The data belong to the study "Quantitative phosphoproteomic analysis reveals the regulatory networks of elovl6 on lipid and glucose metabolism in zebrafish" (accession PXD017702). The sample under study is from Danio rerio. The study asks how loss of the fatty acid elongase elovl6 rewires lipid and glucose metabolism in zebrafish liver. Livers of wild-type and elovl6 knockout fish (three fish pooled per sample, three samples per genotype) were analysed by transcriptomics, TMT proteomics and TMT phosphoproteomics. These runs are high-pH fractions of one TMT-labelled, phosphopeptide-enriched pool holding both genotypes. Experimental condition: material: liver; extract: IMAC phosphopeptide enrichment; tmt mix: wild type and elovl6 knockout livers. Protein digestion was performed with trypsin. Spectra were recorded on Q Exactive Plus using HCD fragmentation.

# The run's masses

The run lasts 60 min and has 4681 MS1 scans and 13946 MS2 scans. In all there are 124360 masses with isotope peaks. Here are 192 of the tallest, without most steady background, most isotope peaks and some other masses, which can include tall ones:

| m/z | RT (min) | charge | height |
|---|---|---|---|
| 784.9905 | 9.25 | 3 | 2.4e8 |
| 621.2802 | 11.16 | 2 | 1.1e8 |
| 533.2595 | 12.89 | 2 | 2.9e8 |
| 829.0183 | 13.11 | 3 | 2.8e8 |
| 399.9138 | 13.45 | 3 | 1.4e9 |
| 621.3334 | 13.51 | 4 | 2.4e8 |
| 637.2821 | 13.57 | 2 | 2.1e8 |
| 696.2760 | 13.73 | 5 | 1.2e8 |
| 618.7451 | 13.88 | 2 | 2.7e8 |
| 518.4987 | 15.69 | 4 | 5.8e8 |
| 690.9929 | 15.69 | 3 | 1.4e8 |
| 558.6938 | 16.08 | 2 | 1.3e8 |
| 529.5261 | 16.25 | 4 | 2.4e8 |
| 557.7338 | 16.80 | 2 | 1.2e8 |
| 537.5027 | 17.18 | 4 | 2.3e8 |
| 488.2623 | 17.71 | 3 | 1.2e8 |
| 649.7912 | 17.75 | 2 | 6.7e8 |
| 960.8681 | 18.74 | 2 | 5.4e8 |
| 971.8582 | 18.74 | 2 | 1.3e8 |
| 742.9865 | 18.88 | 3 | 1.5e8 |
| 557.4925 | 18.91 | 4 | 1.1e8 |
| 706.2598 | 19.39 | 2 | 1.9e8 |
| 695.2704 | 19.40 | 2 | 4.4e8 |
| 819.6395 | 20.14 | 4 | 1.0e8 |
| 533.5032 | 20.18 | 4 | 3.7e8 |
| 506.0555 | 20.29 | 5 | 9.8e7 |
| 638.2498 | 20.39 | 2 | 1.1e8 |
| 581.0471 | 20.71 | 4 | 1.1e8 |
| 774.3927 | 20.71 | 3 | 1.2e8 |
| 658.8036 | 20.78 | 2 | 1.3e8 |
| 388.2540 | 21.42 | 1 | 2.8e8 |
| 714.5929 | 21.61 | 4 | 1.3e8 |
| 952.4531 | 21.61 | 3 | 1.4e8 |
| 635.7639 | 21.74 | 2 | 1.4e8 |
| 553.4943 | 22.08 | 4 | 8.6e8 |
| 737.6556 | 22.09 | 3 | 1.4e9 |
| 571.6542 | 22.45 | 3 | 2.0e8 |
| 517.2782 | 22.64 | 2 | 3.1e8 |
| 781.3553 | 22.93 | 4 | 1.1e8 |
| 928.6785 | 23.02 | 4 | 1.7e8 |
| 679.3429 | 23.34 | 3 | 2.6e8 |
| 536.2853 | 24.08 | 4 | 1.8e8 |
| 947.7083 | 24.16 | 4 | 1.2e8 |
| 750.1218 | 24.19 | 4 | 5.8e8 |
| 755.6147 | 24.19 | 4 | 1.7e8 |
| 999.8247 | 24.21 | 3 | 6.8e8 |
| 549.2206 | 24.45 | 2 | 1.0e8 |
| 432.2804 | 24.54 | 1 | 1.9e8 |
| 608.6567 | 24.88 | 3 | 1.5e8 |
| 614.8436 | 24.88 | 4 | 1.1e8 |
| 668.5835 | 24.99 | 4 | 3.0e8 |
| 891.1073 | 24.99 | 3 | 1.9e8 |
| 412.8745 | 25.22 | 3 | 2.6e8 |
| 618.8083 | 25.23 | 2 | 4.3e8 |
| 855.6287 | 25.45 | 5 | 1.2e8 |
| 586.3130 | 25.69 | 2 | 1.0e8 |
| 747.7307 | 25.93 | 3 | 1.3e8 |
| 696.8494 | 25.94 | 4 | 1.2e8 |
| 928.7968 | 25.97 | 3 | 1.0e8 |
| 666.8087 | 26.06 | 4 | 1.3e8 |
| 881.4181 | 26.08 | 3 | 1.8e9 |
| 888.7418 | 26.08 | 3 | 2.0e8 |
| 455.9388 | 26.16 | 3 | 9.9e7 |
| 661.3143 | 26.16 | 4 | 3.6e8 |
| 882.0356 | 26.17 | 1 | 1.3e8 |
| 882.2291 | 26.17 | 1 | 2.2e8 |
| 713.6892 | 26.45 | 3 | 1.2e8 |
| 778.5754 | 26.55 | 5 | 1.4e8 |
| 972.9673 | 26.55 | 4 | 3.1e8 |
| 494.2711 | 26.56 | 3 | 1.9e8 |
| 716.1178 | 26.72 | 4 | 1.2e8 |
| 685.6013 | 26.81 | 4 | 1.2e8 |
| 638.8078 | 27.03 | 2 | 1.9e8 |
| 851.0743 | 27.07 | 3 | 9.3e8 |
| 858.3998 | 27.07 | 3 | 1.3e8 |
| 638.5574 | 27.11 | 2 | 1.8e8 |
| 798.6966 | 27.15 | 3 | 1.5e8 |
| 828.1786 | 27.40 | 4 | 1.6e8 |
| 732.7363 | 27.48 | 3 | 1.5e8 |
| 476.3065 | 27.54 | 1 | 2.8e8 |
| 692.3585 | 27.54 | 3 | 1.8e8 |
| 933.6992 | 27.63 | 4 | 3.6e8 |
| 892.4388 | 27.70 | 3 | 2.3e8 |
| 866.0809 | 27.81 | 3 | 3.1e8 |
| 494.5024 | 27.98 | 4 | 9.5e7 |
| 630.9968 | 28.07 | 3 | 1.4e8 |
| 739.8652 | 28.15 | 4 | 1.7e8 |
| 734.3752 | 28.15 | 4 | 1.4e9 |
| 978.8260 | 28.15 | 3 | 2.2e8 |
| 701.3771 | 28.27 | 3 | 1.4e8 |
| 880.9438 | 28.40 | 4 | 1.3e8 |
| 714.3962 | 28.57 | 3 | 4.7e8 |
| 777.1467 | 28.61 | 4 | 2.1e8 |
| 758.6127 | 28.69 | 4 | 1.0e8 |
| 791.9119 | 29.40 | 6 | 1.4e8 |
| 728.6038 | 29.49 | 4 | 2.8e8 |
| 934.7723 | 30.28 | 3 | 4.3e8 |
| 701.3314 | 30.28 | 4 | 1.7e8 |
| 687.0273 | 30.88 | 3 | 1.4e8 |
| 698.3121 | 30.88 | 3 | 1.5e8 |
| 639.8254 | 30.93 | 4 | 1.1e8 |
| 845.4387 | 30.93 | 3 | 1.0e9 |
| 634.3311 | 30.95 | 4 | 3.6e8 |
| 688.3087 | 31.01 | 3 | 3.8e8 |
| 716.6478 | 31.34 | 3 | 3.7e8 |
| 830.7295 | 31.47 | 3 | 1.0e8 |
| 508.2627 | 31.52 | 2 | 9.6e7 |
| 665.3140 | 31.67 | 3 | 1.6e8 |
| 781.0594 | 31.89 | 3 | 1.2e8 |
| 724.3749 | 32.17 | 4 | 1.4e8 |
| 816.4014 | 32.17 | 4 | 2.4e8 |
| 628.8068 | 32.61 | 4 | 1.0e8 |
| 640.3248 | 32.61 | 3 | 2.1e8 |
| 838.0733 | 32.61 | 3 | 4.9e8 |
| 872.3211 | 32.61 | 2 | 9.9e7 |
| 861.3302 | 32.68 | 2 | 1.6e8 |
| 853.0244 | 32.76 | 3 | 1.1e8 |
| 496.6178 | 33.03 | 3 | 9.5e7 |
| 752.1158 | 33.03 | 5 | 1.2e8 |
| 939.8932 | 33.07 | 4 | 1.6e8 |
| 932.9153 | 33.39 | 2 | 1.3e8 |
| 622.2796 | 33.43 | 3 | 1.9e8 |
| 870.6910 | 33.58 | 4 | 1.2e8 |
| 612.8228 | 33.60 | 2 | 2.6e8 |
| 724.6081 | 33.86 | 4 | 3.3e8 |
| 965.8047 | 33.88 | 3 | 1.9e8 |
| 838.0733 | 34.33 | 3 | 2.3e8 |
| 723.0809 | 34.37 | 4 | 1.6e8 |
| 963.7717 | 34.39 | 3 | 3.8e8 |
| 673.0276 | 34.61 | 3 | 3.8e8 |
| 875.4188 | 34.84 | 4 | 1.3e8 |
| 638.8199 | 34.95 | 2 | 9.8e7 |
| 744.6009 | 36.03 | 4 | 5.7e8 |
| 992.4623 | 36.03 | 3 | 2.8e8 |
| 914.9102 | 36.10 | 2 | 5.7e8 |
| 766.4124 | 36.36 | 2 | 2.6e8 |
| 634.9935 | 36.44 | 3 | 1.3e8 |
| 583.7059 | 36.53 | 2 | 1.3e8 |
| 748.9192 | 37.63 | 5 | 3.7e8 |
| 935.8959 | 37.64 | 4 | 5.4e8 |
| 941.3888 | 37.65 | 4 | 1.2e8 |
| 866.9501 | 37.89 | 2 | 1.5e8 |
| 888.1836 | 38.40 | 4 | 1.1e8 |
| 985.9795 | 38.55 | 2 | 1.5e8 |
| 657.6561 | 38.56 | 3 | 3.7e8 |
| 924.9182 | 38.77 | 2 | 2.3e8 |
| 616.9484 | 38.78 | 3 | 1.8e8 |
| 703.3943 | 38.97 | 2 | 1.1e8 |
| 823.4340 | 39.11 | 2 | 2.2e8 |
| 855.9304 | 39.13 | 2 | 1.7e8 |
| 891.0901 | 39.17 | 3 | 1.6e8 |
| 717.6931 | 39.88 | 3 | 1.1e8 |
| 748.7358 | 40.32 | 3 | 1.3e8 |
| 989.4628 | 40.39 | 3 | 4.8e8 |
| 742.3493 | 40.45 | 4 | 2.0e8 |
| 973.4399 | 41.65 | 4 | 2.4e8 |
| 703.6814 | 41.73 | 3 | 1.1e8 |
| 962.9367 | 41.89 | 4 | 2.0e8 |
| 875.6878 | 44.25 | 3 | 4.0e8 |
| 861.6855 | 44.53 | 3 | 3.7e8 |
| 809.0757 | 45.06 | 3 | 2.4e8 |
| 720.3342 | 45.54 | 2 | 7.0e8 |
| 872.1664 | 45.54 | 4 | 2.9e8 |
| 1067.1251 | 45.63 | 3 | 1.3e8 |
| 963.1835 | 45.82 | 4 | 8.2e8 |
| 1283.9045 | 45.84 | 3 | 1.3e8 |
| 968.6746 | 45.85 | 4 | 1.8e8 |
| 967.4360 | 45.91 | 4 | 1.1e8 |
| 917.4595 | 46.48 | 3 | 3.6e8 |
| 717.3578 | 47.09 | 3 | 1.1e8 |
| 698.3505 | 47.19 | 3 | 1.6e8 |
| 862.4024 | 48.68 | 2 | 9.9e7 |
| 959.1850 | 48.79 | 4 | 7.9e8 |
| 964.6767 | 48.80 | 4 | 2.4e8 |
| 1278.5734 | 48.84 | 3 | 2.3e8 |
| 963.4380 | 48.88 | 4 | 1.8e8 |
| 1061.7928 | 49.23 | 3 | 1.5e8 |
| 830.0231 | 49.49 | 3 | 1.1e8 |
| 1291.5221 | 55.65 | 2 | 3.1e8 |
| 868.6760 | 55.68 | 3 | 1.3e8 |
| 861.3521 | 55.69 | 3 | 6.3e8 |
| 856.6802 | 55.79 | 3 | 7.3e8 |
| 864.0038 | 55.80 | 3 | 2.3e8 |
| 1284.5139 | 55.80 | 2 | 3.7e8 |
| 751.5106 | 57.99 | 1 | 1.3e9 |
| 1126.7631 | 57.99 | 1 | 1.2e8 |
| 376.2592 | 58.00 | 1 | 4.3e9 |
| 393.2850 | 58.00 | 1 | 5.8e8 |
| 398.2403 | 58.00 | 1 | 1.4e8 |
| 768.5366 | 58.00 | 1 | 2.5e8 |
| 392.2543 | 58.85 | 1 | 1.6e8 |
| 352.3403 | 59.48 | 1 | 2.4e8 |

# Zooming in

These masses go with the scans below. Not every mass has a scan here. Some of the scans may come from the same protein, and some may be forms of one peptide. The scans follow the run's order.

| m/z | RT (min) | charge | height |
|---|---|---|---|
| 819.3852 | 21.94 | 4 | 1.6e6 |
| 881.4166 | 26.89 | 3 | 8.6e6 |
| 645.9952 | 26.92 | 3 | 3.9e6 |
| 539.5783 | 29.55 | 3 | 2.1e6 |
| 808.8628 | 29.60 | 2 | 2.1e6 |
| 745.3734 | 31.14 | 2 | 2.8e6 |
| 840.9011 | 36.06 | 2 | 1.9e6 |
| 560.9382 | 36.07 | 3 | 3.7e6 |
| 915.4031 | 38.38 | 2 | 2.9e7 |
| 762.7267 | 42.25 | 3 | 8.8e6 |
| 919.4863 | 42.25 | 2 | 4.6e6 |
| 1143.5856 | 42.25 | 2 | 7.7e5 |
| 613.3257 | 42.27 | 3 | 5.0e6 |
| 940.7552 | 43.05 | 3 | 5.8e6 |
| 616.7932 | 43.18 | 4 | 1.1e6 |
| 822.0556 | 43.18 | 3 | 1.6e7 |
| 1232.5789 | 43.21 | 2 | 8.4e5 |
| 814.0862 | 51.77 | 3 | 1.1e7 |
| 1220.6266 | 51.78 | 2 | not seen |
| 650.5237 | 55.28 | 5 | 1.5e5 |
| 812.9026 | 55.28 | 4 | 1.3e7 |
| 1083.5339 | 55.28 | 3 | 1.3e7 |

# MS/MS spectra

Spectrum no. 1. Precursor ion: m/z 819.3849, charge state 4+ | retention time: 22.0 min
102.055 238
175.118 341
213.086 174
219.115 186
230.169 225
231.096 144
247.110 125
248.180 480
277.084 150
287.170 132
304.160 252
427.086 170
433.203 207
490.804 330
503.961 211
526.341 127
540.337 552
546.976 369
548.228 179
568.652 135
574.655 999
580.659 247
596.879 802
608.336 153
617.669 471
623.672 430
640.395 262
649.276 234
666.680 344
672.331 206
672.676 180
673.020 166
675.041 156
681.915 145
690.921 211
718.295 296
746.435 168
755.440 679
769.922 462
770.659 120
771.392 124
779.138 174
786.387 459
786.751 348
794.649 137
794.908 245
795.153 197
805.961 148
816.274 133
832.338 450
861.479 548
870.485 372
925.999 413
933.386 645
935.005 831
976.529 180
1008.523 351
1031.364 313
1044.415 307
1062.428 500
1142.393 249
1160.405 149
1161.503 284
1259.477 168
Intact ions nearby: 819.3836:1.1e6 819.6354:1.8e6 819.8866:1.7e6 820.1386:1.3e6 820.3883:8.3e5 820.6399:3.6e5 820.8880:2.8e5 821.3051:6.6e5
ID: [TMT6plex]-K[TMT6plex]QQHVISTEETEM[Oxidation]VETNS[Phospho]TDEER
Probability: 0.95
Source protein: Histone deacetylase complex subunit SAP130a (sap130a, F1REK0)
Fragment matches: b12 2+ = 935.01; b6 2+ = 596.88; b9 2+ = 755.44; y8-H3PO4 = 933.39; b5 2+ = 540.34; b11-H2O 2+ = 861.48; y9-H3PO4 = 1062.43; y7-H3PO4 = 832.34; b12 3+ = 623.67; b12-H2O 2+ = 926.00; b11 2+ = 870.49; b10 3+ = 546.98; b13 2+ = 1008.52; y1 = 175.12; b4 2+ = 490.80; y8 = 1031.36; y6-H3PO4 = 718.30; y10-H3PO4 = 1161.50; b7 2+ = 640.40; y2 = 304.16; y9-H2O = 1142.39; b11 3+ = 580.66; Imm-E = 102.06; y5 = 649.28; cleaved tag = 230.17; b9 3+ = 503.96; b8 2+ = 690.92; y3 = 433.20; internal-M[Oxidation]V-CO = 219.12; y4 = 548.23; internal-TE-H2O = 213.09; b9-H2O 2+ = 746.44; y10 = 1259.48; internal-EM[Oxidation] = 277.08; y9 = 1160.41; b8-H2O 2+ = 681.92; internal-TE = 231.10; y6 = 816.27; internal-M[Oxidation]V = 247.11

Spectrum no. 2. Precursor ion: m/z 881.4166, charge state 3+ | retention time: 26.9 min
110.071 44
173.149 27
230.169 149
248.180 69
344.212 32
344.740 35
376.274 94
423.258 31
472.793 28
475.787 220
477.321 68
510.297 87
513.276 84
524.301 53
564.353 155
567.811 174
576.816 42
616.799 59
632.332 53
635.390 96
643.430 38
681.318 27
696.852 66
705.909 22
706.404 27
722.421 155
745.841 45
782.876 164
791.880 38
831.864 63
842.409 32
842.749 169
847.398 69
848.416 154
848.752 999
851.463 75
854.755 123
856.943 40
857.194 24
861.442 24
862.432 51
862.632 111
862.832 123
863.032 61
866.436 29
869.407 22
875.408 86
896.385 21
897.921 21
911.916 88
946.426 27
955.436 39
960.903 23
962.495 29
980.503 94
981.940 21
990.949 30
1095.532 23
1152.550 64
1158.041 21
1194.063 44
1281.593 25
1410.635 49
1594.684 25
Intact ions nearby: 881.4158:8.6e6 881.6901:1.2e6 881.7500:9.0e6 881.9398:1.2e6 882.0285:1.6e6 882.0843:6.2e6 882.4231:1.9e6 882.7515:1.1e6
ID: [TMT6plex]-TK[TMT6plex]FDS[Phospho]DEEGDEESASTK[TMT6plex]
Probability: 0.98
Source protein: Lupus La protein isoform X1 (ssb, A0AC58JQB7)
Fragment matches: prec-H3PO4 3+ = 848.75; b4 2+ = 475.79; b6-H3PO4 2+ = 567.81; b10-H3PO4 2+ = 782.88; y5 = 722.42; y3 = 564.35; cleaved tag = 230.17; y4 = 635.39; y1 = 376.27; y7 = 980.50; b12-H3PO4 2+ = 911.92; b5-H3PO4 2+ = 510.30; prec-H2O 3+ = 875.41; y6 = 851.46; b11-H3PO4 2+ = 847.40; y2 = 477.32; b8-H3PO4 2+ = 696.85; y9 = 1152.55; b10 2+ = 831.86; b6 2+ = 616.80; b7-H3PO4 2+ = 632.33; y11 = 1410.64; b8 2+ = 745.84; b13-H3PO4 2+ = 955.44; b2 2+ = 344.74; b14-H3PO4 2+ = 990.95; y7-H2O = 962.50; b7 2+ = 681.32; y10 = 1281.59; y13-H3PO4 = 1594.68; b12 2+ = 960.90; y8 = 1095.53; b11 2+ = 896.39

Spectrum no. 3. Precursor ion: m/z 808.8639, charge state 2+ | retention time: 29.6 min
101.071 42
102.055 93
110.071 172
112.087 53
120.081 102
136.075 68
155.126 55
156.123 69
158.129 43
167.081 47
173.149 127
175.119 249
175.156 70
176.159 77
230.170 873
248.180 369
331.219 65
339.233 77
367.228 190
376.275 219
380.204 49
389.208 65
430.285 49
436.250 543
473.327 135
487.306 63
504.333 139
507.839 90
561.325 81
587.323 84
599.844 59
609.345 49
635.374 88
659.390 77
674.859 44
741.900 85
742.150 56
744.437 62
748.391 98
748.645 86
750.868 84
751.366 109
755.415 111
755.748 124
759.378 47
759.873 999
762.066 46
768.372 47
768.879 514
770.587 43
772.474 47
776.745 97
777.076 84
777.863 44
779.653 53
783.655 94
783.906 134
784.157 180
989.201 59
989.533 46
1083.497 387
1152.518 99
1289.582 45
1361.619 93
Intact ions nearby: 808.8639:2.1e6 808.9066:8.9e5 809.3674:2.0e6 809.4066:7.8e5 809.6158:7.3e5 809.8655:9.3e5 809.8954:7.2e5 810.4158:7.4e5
ID: [TMT6plex]-HS[Phospho]PSFWNYNR
Probability: 0.90
Source protein: Transmembrane protein 209 isoform X1 (tmem209, A0AC58J6S1)
Fragment matches: prec-H3PO4 2+ = 759.87; cleaved tag = 230.17; b2-H3PO4 = 436.25; y8 = 1083.50; y1 = 175.12; b1 = 367.23; Imm-H = 110.07; Imm-F = 120.08; y9-H3PO4 = 1152.52; a1 = 339.23; Imm-Y = 136.08; Imm-R-NH3 = 112.09

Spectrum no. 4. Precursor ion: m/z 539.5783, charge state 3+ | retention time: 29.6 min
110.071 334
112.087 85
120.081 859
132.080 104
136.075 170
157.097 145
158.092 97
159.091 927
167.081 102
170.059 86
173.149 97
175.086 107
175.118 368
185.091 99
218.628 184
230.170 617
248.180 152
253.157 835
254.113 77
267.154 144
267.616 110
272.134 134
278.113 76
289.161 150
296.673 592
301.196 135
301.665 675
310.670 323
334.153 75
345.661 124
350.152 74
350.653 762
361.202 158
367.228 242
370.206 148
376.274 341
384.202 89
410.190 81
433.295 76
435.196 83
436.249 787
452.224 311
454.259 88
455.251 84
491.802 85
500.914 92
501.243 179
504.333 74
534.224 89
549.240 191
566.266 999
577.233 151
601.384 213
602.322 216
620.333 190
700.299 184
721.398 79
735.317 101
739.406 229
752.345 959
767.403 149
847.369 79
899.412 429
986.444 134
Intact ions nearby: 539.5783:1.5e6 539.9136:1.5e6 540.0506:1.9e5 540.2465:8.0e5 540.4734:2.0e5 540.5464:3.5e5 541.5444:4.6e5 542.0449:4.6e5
ID: [TMT6plex]-HS[Phospho]PSFWNYNR
Probability: 0.99
Source protein: Transmembrane protein 209 isoform X1 (tmem209, A0AC58J6S1)
Fragment matches: y4 = 566.27; y5 = 752.35; Imm-W = 159.09; Imm-F = 120.08; b2-H3PO4 = 436.25; b4-H2O 2+ = 350.65; cleaved tag = 230.17; y6 = 899.41; y1 = 175.12; Imm-H = 110.07; b4-H3PO4 2+ = 310.67; y3 = 452.22; b1 = 367.23; y4-NH3 = 549.24; b4-H3PO4 = 620.33; b2-H3PO4 2+ = 218.63; b4-H2O = 700.30; Imm-Y = 136.08; y2 = 289.16; b5-H3PO4 = 767.40; internal-PS-CO = 157.10; b3-H3PO4 2+ = 267.15; y2-NH3 = 272.13; y7 = 986.44; b2 2+ = 267.62; internal-PS-H2O = 167.08; y5-NH3 = 735.32; internal-PS = 185.09; y1-NH3 = 158.09; b2 = 534.22; b5-H3PO4 2+ = 384.20; Imm-R-NH3 = 112.09; y3-NH3 = 435.20; b5-H2O = 847.37; internal-NY = 278.11; internal-FW = 334.15

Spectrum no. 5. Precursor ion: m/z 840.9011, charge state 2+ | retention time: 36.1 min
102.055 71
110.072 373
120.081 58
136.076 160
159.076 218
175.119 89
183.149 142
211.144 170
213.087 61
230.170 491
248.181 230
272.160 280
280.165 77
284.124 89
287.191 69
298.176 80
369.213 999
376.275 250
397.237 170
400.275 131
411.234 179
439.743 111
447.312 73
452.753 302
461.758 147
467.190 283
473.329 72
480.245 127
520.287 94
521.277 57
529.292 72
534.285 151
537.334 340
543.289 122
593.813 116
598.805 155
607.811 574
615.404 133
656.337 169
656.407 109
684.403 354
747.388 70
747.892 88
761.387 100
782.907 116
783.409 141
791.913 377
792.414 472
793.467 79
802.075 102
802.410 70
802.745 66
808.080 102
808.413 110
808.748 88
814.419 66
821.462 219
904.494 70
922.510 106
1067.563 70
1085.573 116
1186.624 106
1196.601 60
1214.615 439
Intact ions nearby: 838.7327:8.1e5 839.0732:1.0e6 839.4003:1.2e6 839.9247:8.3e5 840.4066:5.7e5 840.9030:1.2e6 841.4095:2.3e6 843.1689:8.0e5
ID: [TMT6plex]-GIHFHTYEPLS[Phospho]A
Probability: 0.99
Source protein: 15-hydroxyprostaglandin dehydrogenase [NAD(+)] (hpgd, E7F258)
Fragment matches: y4-H3PO4 = 369.21; b8 2+ = 607.81; cleaved tag = 230.17; prec-H3PO4 2+ iso1 = 792.41; b8 = 1214.62; prec-H3PO4 2+ = 791.91; Imm-H = 110.07; b4 = 684.40; b3 = 537.33; b6-H2O 2+ = 452.75; y4 = 467.19; y3-H3PO4 = 272.16; b5 = 821.46; y2-H3PO4 = 159.08; internal-PL = 211.14; b9 2+ = 656.34; Imm-Y = 136.08; b8-H2O 2+ = 598.81; b7-H2O 2+ = 534.29; b6 2+ = 461.76; internal-PL-CO = 183.15; b2 = 400.28; b7 2+ = 543.29; b7 = 1085.57; a4 = 656.41; a8 = 1186.62; b6 = 922.51; b11-H3PO4 2+ iso1 = 747.89; a5 = 793.47; Imm-E = 102.06; b7-H2O = 1067.56; b11-H3PO4 2+ = 747.39; b6-H2O = 904.49; b1 = 287.19; b8-H2O = 1196.60; Imm-F = 120.08

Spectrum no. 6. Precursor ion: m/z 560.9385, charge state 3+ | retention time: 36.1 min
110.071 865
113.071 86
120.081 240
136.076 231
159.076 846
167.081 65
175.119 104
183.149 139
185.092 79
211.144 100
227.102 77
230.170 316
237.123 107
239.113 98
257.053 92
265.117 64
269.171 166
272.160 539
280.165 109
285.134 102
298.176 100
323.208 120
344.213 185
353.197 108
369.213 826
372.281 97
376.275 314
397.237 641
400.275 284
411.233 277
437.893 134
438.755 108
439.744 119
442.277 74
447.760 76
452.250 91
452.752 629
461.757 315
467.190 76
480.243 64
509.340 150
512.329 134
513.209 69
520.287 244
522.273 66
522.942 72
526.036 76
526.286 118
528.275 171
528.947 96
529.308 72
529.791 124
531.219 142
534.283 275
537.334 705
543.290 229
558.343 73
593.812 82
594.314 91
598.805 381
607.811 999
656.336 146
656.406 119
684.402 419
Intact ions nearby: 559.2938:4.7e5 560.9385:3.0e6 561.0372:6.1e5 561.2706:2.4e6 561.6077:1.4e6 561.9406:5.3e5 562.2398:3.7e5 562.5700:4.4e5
Same neutral mass as scan 5, in a different charge state and at about the same time. Shared peaks include scan 5's b2, b3, b4, b6 2+, b7 2+, b8 2+, b9 2+ and y4.
ID: [TMT6plex]-GIHFHTYEPLS[Phospho]A
Probability: 0.99
Source protein: 15-hydroxyprostaglandin dehydrogenase [NAD(+)] (hpgd, E7F258)
Fragment matches: b8 2+ = 607.81; Imm-H = 110.07; y2-H3PO4 = 159.08; y4-H3PO4 = 369.21; b3 = 537.33; b6-H2O 2+ = 452.75; y3-H3PO4 = 272.16; b4 = 684.40; b8-H2O 2+ = 598.81; cleaved tag = 230.17; b6 2+ = 461.76; b2 = 400.28; b5 2+ = 411.23; b7-H2O 2+ = 534.28; Imm-F = 120.08; Imm-Y = 136.08; b7 2+ = 543.29; prec-H3PO4 3+ = 528.28; b3 2+ = 269.17; a3 = 509.34; b9 2+ = 656.34; internal-HTYE = 531.22; internal-PL-CO = 183.15; a4 = 656.41; internal-TY-CO = 237.12; internal-HF = 285.13; internal-PL = 211.14; internal-HT = 239.11; a2 = 372.28; y2 = 257.05; internal-EP = 227.10; y4 = 467.19; internal-TY = 265.12

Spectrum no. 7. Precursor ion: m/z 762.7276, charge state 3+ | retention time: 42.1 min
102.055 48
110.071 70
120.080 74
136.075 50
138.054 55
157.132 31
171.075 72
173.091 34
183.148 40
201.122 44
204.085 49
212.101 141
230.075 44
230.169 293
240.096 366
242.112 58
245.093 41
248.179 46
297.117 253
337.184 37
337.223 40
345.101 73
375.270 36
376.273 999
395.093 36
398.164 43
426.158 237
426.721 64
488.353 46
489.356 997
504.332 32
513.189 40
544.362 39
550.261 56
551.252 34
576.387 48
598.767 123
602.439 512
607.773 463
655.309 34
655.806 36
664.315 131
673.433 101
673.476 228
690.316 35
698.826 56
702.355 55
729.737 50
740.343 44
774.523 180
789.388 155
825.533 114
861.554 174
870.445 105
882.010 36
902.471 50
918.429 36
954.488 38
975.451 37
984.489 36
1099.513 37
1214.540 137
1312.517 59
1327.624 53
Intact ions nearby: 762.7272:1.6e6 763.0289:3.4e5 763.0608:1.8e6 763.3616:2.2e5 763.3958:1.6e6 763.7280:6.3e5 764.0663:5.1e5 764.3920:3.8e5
ID: [Acetyl]-AS[Phospho]GGESK[TMT6plex]NDDLSTAILK[TMT6plex]
Probability: 0.99
Source protein: Transitional endoplasmic reticulum ATPase (vcp, Q7ZU99)
Fragment matches: y1 = 376.27; y2 = 489.36; y3 = 602.44; b10-H3PO4 2+ = 607.77; b3-H3PO4 = 240.10; cleaved tag = 230.17; b4-H3PO4 = 297.12; b5-H3PO4 = 426.16; y4 = 673.48; y5 = 774.52; y6 = 861.55; b10-H3PO4 = 1214.54; b11-H3PO4 2+ = 664.32; b7-H3PO4 = 870.45; internal-NDD = 345.10; b10 = 1312.52; b9-H3PO4 2+ = 550.26; internal-K[TMT6plex]NDD = 702.36; b11-H3PO4 = 1327.62; Imm-E = 102.06; internal-ND = 230.08; internal-LS = 201.12; b6-H3PO4 = 513.19; b9-H3PO4 = 1099.51; b4 = 395.09; y12 2+ = 882.01; b8-H3PO4 = 984.49; internal-TA = 173.09

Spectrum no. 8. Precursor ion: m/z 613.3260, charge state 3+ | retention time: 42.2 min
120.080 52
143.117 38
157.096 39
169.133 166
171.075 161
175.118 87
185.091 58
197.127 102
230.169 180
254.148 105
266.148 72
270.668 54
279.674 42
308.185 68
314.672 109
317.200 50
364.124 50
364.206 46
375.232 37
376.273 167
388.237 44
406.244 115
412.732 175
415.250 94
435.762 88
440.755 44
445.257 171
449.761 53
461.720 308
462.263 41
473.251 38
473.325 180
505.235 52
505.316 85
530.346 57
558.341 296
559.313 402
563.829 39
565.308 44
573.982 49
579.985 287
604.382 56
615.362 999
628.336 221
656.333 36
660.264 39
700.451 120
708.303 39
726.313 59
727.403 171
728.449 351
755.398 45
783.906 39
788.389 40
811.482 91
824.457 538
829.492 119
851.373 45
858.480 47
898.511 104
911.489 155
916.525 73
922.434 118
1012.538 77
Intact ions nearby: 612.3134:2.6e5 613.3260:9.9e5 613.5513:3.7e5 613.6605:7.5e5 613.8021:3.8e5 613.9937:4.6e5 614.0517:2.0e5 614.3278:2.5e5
ID: [TMT6plex]-SAGLGLTSPVS[Phospho]PSSLR
Probability: 0.99
Source protein: Uncharacterized protein znf526 (znf526, A0AA70RF73)
Fragment matches: b5 = 615.36; y8-H3PO4 = 824.46; y5 = 559.31; b6 = 728.45; y8 2+ = 461.72; b4 = 558.34; y6-H3PO4 = 628.34; cleaved tag = 230.17; y8-H3PO4 2+ = 412.73; y7-H3PO4 = 727.40; b3 = 445.26; internal-PV-CO = 169.13; y9-H3PO4 = 911.49; a6 = 700.45; b7 = 829.49; y8 = 922.43; y6-H3PO4 2+ = 314.67; b8-H2O = 898.51; internal-PV = 197.13; b7-H2O = 811.48; y1 = 175.12; y10-H3PO4 = 1012.54; b8 = 916.53; y6 = 726.31; internal-SP = 185.09; a4 = 530.35; y9 2+ = 505.24; b1 = 317.20; internal-PVS[Phospho] = 364.12; y7-H3PO4 2+ = 364.21; b2 = 388.24; y4 = 462.26; internal-SP-CO = 157.10; y6-H2O = 708.30; y3 = 375.23

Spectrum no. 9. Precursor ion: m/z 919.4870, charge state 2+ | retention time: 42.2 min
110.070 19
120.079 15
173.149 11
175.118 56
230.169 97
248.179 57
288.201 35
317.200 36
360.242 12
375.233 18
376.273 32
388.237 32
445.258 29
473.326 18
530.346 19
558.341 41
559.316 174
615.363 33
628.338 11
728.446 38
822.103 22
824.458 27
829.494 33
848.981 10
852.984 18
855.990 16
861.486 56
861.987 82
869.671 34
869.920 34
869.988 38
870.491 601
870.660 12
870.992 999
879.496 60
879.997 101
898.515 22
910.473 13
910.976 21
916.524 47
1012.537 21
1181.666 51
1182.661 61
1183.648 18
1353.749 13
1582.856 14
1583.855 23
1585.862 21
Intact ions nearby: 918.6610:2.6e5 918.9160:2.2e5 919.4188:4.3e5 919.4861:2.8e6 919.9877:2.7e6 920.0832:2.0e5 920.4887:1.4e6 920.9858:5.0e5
Same neutral mass as scan 8, at another charge and at about the same time. Recurring here: scan 8's b4, b5, b6, b7, b8, y1, y3 and y5.
ID: [TMT6plex]-SAGLGLTSPVS[Phospho]PSSLR
Probability: 0.99
Source protein: Uncharacterized protein znf526 (znf526, A0AA70RF73)
Fragment matches: prec-H3PO4 2+ iso1 = 870.99; prec-H3PO4 2+ = 870.49; y5 = 559.32; cleaved tag = 230.17; b11-H3PO4 iso1 = 1182.66; y1 = 175.12; b11-H3PO4 = 1181.67; b8 = 916.52; b4 = 558.34; b6 = 728.45; b1 = 317.20; y2 = 288.20; b7 = 829.49; b5 = 615.36; b2 = 388.24; b3 = 445.26; y8-H3PO4 = 824.46; b8-H2O = 898.52; prec-H2O 2+ iso1 = 910.98; y10-H3PO4 = 1012.54; a4 = 530.35; y3 = 375.23; prec-H2O 2+ = 910.47; a2 = 360.24; y6-H3PO4 = 628.34

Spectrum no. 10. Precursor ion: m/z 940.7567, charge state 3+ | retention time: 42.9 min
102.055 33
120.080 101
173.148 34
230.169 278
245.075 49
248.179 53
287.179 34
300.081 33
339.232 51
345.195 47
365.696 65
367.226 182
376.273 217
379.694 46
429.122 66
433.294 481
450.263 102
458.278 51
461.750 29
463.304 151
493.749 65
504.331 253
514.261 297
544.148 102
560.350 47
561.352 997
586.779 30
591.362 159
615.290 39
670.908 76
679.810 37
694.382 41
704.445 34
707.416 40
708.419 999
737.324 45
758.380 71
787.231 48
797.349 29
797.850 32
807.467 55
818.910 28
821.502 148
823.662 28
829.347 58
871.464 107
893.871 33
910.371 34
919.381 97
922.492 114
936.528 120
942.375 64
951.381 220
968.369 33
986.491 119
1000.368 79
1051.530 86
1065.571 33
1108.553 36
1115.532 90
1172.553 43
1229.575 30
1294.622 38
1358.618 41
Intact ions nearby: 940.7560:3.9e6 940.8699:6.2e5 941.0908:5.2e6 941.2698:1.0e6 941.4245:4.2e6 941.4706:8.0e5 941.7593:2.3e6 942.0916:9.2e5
ID: [TMT6plex]-HM[Oxidation]PFLDEGGEDS[Phospho]DEDIFGAGK[TMT6plex]
Probability: 0.99
Source protein: WASH complex subunit 2 isoform X6 (washc2c, A0A8M9PU38)
Fragment matches: y5 = 708.42; y4 = 561.35; y2 = 433.29; b2 = 514.26; cleaved tag = 230.17; y3 = 504.33; b15-H3PO4 2+ = 951.38; y1 = 376.27; b1 = 367.23; y6 = 821.50; y7 = 936.53; b6 = 986.49; b6-CH4SO = 922.49; b5 = 871.46; b2-CH4SO = 450.26; Imm-F = 120.08; b7 = 1115.53; b7-CH4SO = 1051.53; b15 2+ = 1000.37; b4 = 758.38; b6 2+ = 493.75; b13-H3PO4 2+ = 829.35; b5-CH4SO = 807.47; a1 = 339.23; internal-DE = 245.08; b4 2+ = 379.69; b11 2+ = 737.32; b8 = 1172.55; b10 = 1358.62; b4-CH4SO = 694.38; b9 2+ = 615.29; b10-CH4SO = 1294.62; b10 2+ = 679.81; b8-CH4SO = 1108.55; b14-H3PO4 2+ = 893.87; y8 = 1065.57; Imm-E = 102.06; b9 = 1229.58; b8 2+ = 586.78

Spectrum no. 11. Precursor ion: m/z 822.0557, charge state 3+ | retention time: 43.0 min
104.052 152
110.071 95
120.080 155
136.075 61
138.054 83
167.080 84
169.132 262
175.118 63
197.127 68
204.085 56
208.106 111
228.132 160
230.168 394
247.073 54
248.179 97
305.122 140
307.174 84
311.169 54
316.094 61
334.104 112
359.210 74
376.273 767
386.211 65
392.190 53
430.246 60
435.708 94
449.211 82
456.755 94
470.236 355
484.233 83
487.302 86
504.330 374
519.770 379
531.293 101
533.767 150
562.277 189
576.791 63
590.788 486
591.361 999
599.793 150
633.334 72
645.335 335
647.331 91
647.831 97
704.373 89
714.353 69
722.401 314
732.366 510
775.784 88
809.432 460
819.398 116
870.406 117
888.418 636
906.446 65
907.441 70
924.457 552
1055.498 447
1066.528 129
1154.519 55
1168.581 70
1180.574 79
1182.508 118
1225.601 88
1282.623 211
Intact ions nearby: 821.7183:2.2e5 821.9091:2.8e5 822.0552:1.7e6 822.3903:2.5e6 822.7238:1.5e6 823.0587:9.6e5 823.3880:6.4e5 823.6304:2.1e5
ID: [TMT6plex]-EATNSSS[Phospho]PVGGLMDSMSQK[TMT6plex]
Probability: 0.98
Source protein: Signal transducer and activator of transcription 5A isoform X1 (stat5a, A0AC58IGS6)
Fragment matches: y3 = 591.36; y1 = 376.27; b7-H3PO4 = 888.42; y6 = 924.46; b5 = 732.37; y5 = 809.43; y7 = 1055.50; cleaved tag = 230.17; y2 = 504.33; b4 = 645.34; y4 = 722.40; internal-PV-CO = 169.13; y10 = 1282.62; internal-GGL = 228.13; Imm-M = 104.05; b9 = 1182.51; b6 = 819.40; internal-MDS = 334.10; b3 = 531.29; a5 = 704.37; y9 = 1225.60; y2-NH3 = 487.30; b1 = 359.21; y8 = 1168.58; y6-H2O iso1 = 907.44; b5-H2O = 714.35; internal-PV = 197.13; y6-H2O = 906.45; internal-MDS-H2O = 316.09; b2 = 430.25; a9 = 1154.52; internal-PVGG = 311.17; internal-MD = 247.07

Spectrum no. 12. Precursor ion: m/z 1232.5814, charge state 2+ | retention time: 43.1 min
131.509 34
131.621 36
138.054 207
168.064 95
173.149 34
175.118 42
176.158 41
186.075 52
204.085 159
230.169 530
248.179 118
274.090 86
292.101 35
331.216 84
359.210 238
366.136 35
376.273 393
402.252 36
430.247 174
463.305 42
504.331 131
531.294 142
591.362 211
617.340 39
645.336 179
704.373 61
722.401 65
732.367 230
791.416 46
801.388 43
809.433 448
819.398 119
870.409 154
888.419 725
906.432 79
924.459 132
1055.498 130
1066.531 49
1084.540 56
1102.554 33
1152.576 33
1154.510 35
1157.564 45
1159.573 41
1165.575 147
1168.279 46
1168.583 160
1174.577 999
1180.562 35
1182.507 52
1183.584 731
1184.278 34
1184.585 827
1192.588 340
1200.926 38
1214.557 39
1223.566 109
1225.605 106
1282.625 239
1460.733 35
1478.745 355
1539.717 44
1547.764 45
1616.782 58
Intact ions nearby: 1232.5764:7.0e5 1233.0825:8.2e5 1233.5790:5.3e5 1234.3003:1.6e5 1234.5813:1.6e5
The same neutral mass as scan 11, in a different charge state and at about the same time. Shared peaks include scan 11's y3, y4, y5, y6, y7, y8, y9 and y10.
ID: [TMT6plex]-EATNSSS[Phospho]PVGGLMDSMSQK[TMT6plex]
Probability: 0.99
Source protein: Signal transducer and activator of transcription 5A isoform X1 (stat5a, A0AC58IGS6)
Fragment matches: prec-H3PO4 2+ = 1183.58; b7-H3PO4 = 888.42; cleaved tag = 230.17; y5 = 809.43; y1 = 376.27; y12 = 1478.75; y10 = 1282.63; b1 = 359.21; b5 = 732.37; y3 = 591.36; b4 = 645.34; b2 = 430.25; y8 = 1168.58; b3 = 531.29; y6 = 924.46; y2 = 504.33; y7 = 1055.50; b6 = 819.40; prec-H2O 2+ = 1223.57; y9 = 1225.61; a1 = 331.22; y4 = 722.40; a5 = 704.37; b9-H3PO4 = 1084.54; b9 = 1182.51; y5-H2O = 791.42; y13-H3PO4 = 1547.76; b6-H2O = 801.39; a4 = 617.34; a2 = 402.25; y12-H2O = 1460.73

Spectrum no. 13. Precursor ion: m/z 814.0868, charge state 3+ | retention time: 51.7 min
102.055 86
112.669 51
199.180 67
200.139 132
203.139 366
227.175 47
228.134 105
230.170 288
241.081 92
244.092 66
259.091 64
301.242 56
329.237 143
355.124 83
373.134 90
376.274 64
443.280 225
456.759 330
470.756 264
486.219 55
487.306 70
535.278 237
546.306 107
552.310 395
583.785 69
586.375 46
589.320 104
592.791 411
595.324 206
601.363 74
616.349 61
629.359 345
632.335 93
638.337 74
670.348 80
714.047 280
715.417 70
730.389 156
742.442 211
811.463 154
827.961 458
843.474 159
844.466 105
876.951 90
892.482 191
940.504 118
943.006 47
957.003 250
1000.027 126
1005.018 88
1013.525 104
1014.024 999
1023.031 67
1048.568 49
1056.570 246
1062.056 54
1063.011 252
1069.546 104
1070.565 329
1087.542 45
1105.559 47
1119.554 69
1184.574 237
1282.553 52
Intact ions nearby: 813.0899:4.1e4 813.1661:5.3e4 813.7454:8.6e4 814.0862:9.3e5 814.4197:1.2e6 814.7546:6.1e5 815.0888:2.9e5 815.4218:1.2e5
ID: [TMT6plex]-VNWLS[Phospho]EEDLK[TMT6plex]EENIIA
Probability: 0.99
Source protein: Serglycin (srgn, B8A5H9)
Fragment matches: b13-H3PO4 2+ = 1014.02; b10-H3PO4 2+ = 827.96; y2 = 203.14; b3 = 629.36; b14-H3PO4 2+ = 1070.57; cleaved tag = 230.17; b13 2+ = 1063.01; b12-H3PO4 2+ = 957.00; b8-H3PO4 = 1184.57; b2 = 443.28; b4 = 742.44; b11-H3PO4 2+ = 892.48; internal-K[TMT6plex]EEN = 730.39; b5-H3PO4 = 811.46; b1 = 329.24; internal-NI-CO = 200.14; b6-H3PO4 = 940.50; internal-NI = 228.13; b7-H3PO4 = 1069.55; internal-EE-H2O = 241.08; internal-EEN = 373.13; b10 2+ = 876.95; Imm-E = 102.06; internal-EEN-H2O = 355.12; a3 = 601.36; internal-K[TMT6plex]E = 487.31; internal-EDLK[TMT6plex] = 715.42; b14 2+ = 1119.55; internal-II-CO = 199.18; internal-EN = 244.09; internal-EE = 259.09; internal-K[TMT6plex]EE = 616.35; a1 = 301.24; internal-EENI = 486.22; b8 = 1282.55; internal-II = 227.18; internal-DLK[TMT6plex] = 586.38

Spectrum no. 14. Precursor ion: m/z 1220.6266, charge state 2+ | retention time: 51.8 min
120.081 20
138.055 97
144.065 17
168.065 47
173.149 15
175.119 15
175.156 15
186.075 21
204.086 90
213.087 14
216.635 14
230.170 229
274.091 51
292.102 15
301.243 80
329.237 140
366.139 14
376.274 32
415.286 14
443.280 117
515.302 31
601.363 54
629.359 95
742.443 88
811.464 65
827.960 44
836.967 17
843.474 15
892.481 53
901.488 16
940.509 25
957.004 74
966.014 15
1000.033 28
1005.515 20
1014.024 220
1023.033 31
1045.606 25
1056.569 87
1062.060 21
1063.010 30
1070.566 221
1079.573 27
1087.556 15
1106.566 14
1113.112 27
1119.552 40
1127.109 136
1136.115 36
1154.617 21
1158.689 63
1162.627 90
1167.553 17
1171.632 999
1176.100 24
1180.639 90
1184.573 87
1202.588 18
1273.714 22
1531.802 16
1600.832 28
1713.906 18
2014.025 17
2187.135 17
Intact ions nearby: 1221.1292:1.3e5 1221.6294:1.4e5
Same neutral mass as scan 13, in a different charge state and at about the same time. The peaks in common include that scan's b1, b2, b3, b4, b13 2+ and b14 2+.
ID: [TMT6plex]-VNWLS[Phospho]EEDLK[TMT6plex]EENIIA
Probability: 0.99
Source protein: Serglycin (srgn, B8A5H9)
Fragment matches: prec-H3PO4 2+ = 1171.63; cleaved tag = 230.17; b14-H3PO4 2+ = 1070.57; b13-H3PO4 2+ = 1014.02; b1 = 329.24; b15-H3PO4 2+ = 1127.11; b2 = 443.28; b3 = 629.36; b4 = 742.44; b8-H3PO4 = 1184.57; a1 = 301.24; b12-H3PO4 2+ = 957.00; b5-H3PO4 = 811.46; y8 = 1158.69; a3 = 601.36; b11-H3PO4 2+ = 892.48; b10-H3PO4 2+ = 827.96; b14 2+ = 1119.55; b13 2+ = 1063.01; y12-H3PO4 = 1600.83; y7 = 1045.61; b6-H3PO4 = 940.51; b15 2+ = 1176.10; y9 = 1273.71; y13-H3PO4 = 1713.91; y15-H3PO4 = 2014.03; y11 = 1531.80; a2 = 415.29

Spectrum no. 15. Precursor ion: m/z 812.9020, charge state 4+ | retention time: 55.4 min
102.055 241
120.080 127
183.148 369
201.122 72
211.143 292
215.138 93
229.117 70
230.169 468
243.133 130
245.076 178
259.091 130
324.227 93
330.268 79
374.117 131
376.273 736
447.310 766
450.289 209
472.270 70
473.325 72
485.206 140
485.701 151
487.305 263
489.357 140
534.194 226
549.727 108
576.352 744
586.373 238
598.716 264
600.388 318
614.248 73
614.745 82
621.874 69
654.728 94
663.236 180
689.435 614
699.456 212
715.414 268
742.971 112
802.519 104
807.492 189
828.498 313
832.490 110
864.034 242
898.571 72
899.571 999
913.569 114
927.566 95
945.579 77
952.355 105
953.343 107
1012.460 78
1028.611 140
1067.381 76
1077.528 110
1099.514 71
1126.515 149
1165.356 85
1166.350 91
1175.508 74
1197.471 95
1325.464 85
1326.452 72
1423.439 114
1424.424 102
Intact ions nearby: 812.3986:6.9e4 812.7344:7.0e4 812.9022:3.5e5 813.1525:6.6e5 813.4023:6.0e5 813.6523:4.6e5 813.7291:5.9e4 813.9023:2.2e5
ID: [TMT6plex]-AGNS[Phospho]DS[Phospho]EDEEVLEK[TMT6plex]VEPILEAK[TMT6plex]
Probability: 0.99
Source protein: WASH complex subunit 2 isoform X6 (washc2c, A0A8M9PU38)
Fragment matches: y6 = 899.57; y2 = 447.31; y3 = 576.35; y1 = 376.27; y4 = 689.44; cleaved tag = 230.17; internal-PI-CO = 183.15; internal-LEK[TMT6plex] = 600.39; internal-PI = 211.14; internal-EK[TMT6plex]VE = 715.41; internal-EK[TMT6plex] = 487.31; y11 2+ = 864.03; Imm-E = 102.06; internal-EK[TMT6plex]V = 586.37; internal-VLEK[TMT6plex] = 699.46; y6 2+ = 450.29; y10 2+ = 807.49; internal-ED = 245.08; b16-H3PO4 2+ = 1126.52; y7 = 1028.61; internal-EDE = 374.12; internal-LE = 243.13; internal-EE = 259.09; b10 = 1423.44; y12 2+ = 913.57; y9 2+ = 742.97; b7-H3PO4 = 952.36; y5 = 802.52; internal-LE-CO = 215.14; internal-PIL = 324.23; b8 iso1 = 1166.35; b10-H3PO4 = 1325.46; b8 = 1165.36; b14-H3PO4 2+ = 1012.46; b8-H3PO4 = 1067.38; b16 2+ = 1175.51; internal-EV-CO = 201.12; b3 = 472.27; internal-EV = 229.12

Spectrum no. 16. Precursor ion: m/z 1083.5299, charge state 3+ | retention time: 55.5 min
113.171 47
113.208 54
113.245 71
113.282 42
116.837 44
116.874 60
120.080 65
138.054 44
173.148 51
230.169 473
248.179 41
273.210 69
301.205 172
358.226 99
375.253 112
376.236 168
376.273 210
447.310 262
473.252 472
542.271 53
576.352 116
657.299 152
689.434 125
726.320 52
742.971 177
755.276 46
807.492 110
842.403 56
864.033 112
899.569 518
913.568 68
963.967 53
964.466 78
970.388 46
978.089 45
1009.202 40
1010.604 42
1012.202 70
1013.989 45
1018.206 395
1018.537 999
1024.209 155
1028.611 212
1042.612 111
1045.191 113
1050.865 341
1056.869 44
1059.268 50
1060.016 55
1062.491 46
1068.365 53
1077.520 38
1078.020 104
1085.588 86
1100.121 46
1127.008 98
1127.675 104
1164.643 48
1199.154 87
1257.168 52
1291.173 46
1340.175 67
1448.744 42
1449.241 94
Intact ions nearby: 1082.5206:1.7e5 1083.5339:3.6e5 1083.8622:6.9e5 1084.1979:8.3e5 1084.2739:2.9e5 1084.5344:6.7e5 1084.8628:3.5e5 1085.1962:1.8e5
Same neutral mass as scan 15, in a different charge state and at about the same time. Recurring here: scan 15's y3, y4, y6, y7, y9 2+, y10 2+, y11 2+ and y12 2+.
ID: [TMT6plex]-AGNS[Phospho]DS[Phospho]EDEEVLEK[TMT6plex]VEPILEAK[TMT6plex]
Probability: 0.99
Source protein: WASH complex subunit 2 isoform X6 (washc2c, A0A8M9PU38)
Fragment matches: y6 = 899.57; cleaved tag = 230.17; prec-H3PO4 3+ = 1050.87; y2 = 447.31; y7 = 1028.61; y1 = 376.27; y9 2+ = 742.97; b1 = 301.21; y4 = 689.43; y3 = 576.35; y11 2+ = 864.03; y14 2+ = 1042.61; y10 2+ = 807.49; y8 = 1127.68; b2 = 358.23; y17-H3PO4 2+ = 1199.15; a1 = 273.21; y12 2+ = 913.57; y19-H3PO4 2+ = 1340.18; y16 2+ = 1164.64; y15 2+ = 1100.12; y13 2+ = 978.09; y7-H2O = 1010.60; prec-H2O 3+ = 1077.52

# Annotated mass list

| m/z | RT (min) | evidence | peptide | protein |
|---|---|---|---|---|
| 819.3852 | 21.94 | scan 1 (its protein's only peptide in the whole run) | [TMT6plex]-K[TMT6plex]QQHVISTEETEM[Oxidation]VETNS[Phospho]TDEER | sap130a (rests on one peptide) |
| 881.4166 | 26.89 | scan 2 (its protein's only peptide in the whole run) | [TMT6plex]-TK[TMT6plex]FDS[Phospho]DEEGDEESASTK[TMT6plex] | ssb (rests on one peptide) |
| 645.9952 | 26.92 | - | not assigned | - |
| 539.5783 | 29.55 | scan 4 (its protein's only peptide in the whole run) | [TMT6plex]-HS[Phospho]PSFWNYNR | tmem209 (rests on one peptide) |
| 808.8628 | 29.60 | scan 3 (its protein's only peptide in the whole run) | [TMT6plex]-HS[Phospho]PSFWNYNR | tmem209 (rests on one peptide) |
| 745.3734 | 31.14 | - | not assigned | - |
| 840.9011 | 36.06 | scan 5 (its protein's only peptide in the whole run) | [TMT6plex]-GIHFHTYEPLS[Phospho]A | hpgd (rests on one peptide) |
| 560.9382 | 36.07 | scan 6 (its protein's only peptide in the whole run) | [TMT6plex]-GIHFHTYEPLS[Phospho]A | hpgd (rests on one peptide) |
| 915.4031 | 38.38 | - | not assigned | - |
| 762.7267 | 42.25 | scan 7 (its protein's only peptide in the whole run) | [Acetyl]-AS[Phospho]GGESK[TMT6plex]NDDLSTAILK[TMT6plex] | vcp (rests on one peptide) |
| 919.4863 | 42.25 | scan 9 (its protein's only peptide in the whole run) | [TMT6plex]-SAGLGLTSPVS[Phospho]PSSLR | znf526 (rests on one peptide) |
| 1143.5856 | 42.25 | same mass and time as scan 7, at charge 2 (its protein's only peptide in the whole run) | [Acetyl]-AS[Phospho]GGESK[TMT6plex]NDDLSTAILK[TMT6plex] | vcp (rests on one peptide) |
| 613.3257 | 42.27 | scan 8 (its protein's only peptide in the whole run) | [TMT6plex]-SAGLGLTSPVS[Phospho]PSSLR | znf526 (rests on one peptide) |
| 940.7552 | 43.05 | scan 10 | [TMT6plex]-HM[Oxidation]PFLDEGGEDS[Phospho]DEDIFGAGK[TMT6plex] | washc2c |
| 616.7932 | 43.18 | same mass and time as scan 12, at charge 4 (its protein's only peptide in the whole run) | [TMT6plex]-EATNSSS[Phospho]PVGGLMDSMSQK[TMT6plex] | stat5a (rests on one peptide) |
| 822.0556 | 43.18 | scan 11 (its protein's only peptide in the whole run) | [TMT6plex]-EATNSSS[Phospho]PVGGLMDSMSQK[TMT6plex] | stat5a (rests on one peptide) |
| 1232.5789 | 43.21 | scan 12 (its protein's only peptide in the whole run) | [TMT6plex]-EATNSSS[Phospho]PVGGLMDSMSQK[TMT6plex] | stat5a (rests on one peptide) |
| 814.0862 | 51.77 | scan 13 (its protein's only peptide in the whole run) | [TMT6plex]-VNWLS[Phospho]EEDLK[TMT6plex]EENIIA | srgn (rests on one peptide) |
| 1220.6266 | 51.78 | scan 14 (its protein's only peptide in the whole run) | [TMT6plex]-VNWLS[Phospho]EEDLK[TMT6plex]EENIIA | srgn (rests on one peptide) |
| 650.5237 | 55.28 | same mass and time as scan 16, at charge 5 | [TMT6plex]-AGNS[Phospho]DS[Phospho]EDEEVLEK[TMT6plex]VEPILEAK[TMT6plex] | washc2c |
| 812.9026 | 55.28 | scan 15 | [TMT6plex]-AGNS[Phospho]DS[Phospho]EDEEVLEK[TMT6plex]VEPILEAK[TMT6plex] | washc2c |
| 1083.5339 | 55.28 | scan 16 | [TMT6plex]-AGNS[Phospho]DS[Phospho]EDEEVLEK[TMT6plex]VEPILEAK[TMT6plex] | washc2c |

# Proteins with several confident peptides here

- Scans 10, 15 and 16: 2 peptides of WASH complex subunit 2 isoform X6 (washc2c, A0A8M9PU38). These scans cover residues 158-179 and 1232-1252 of its 1381 residues.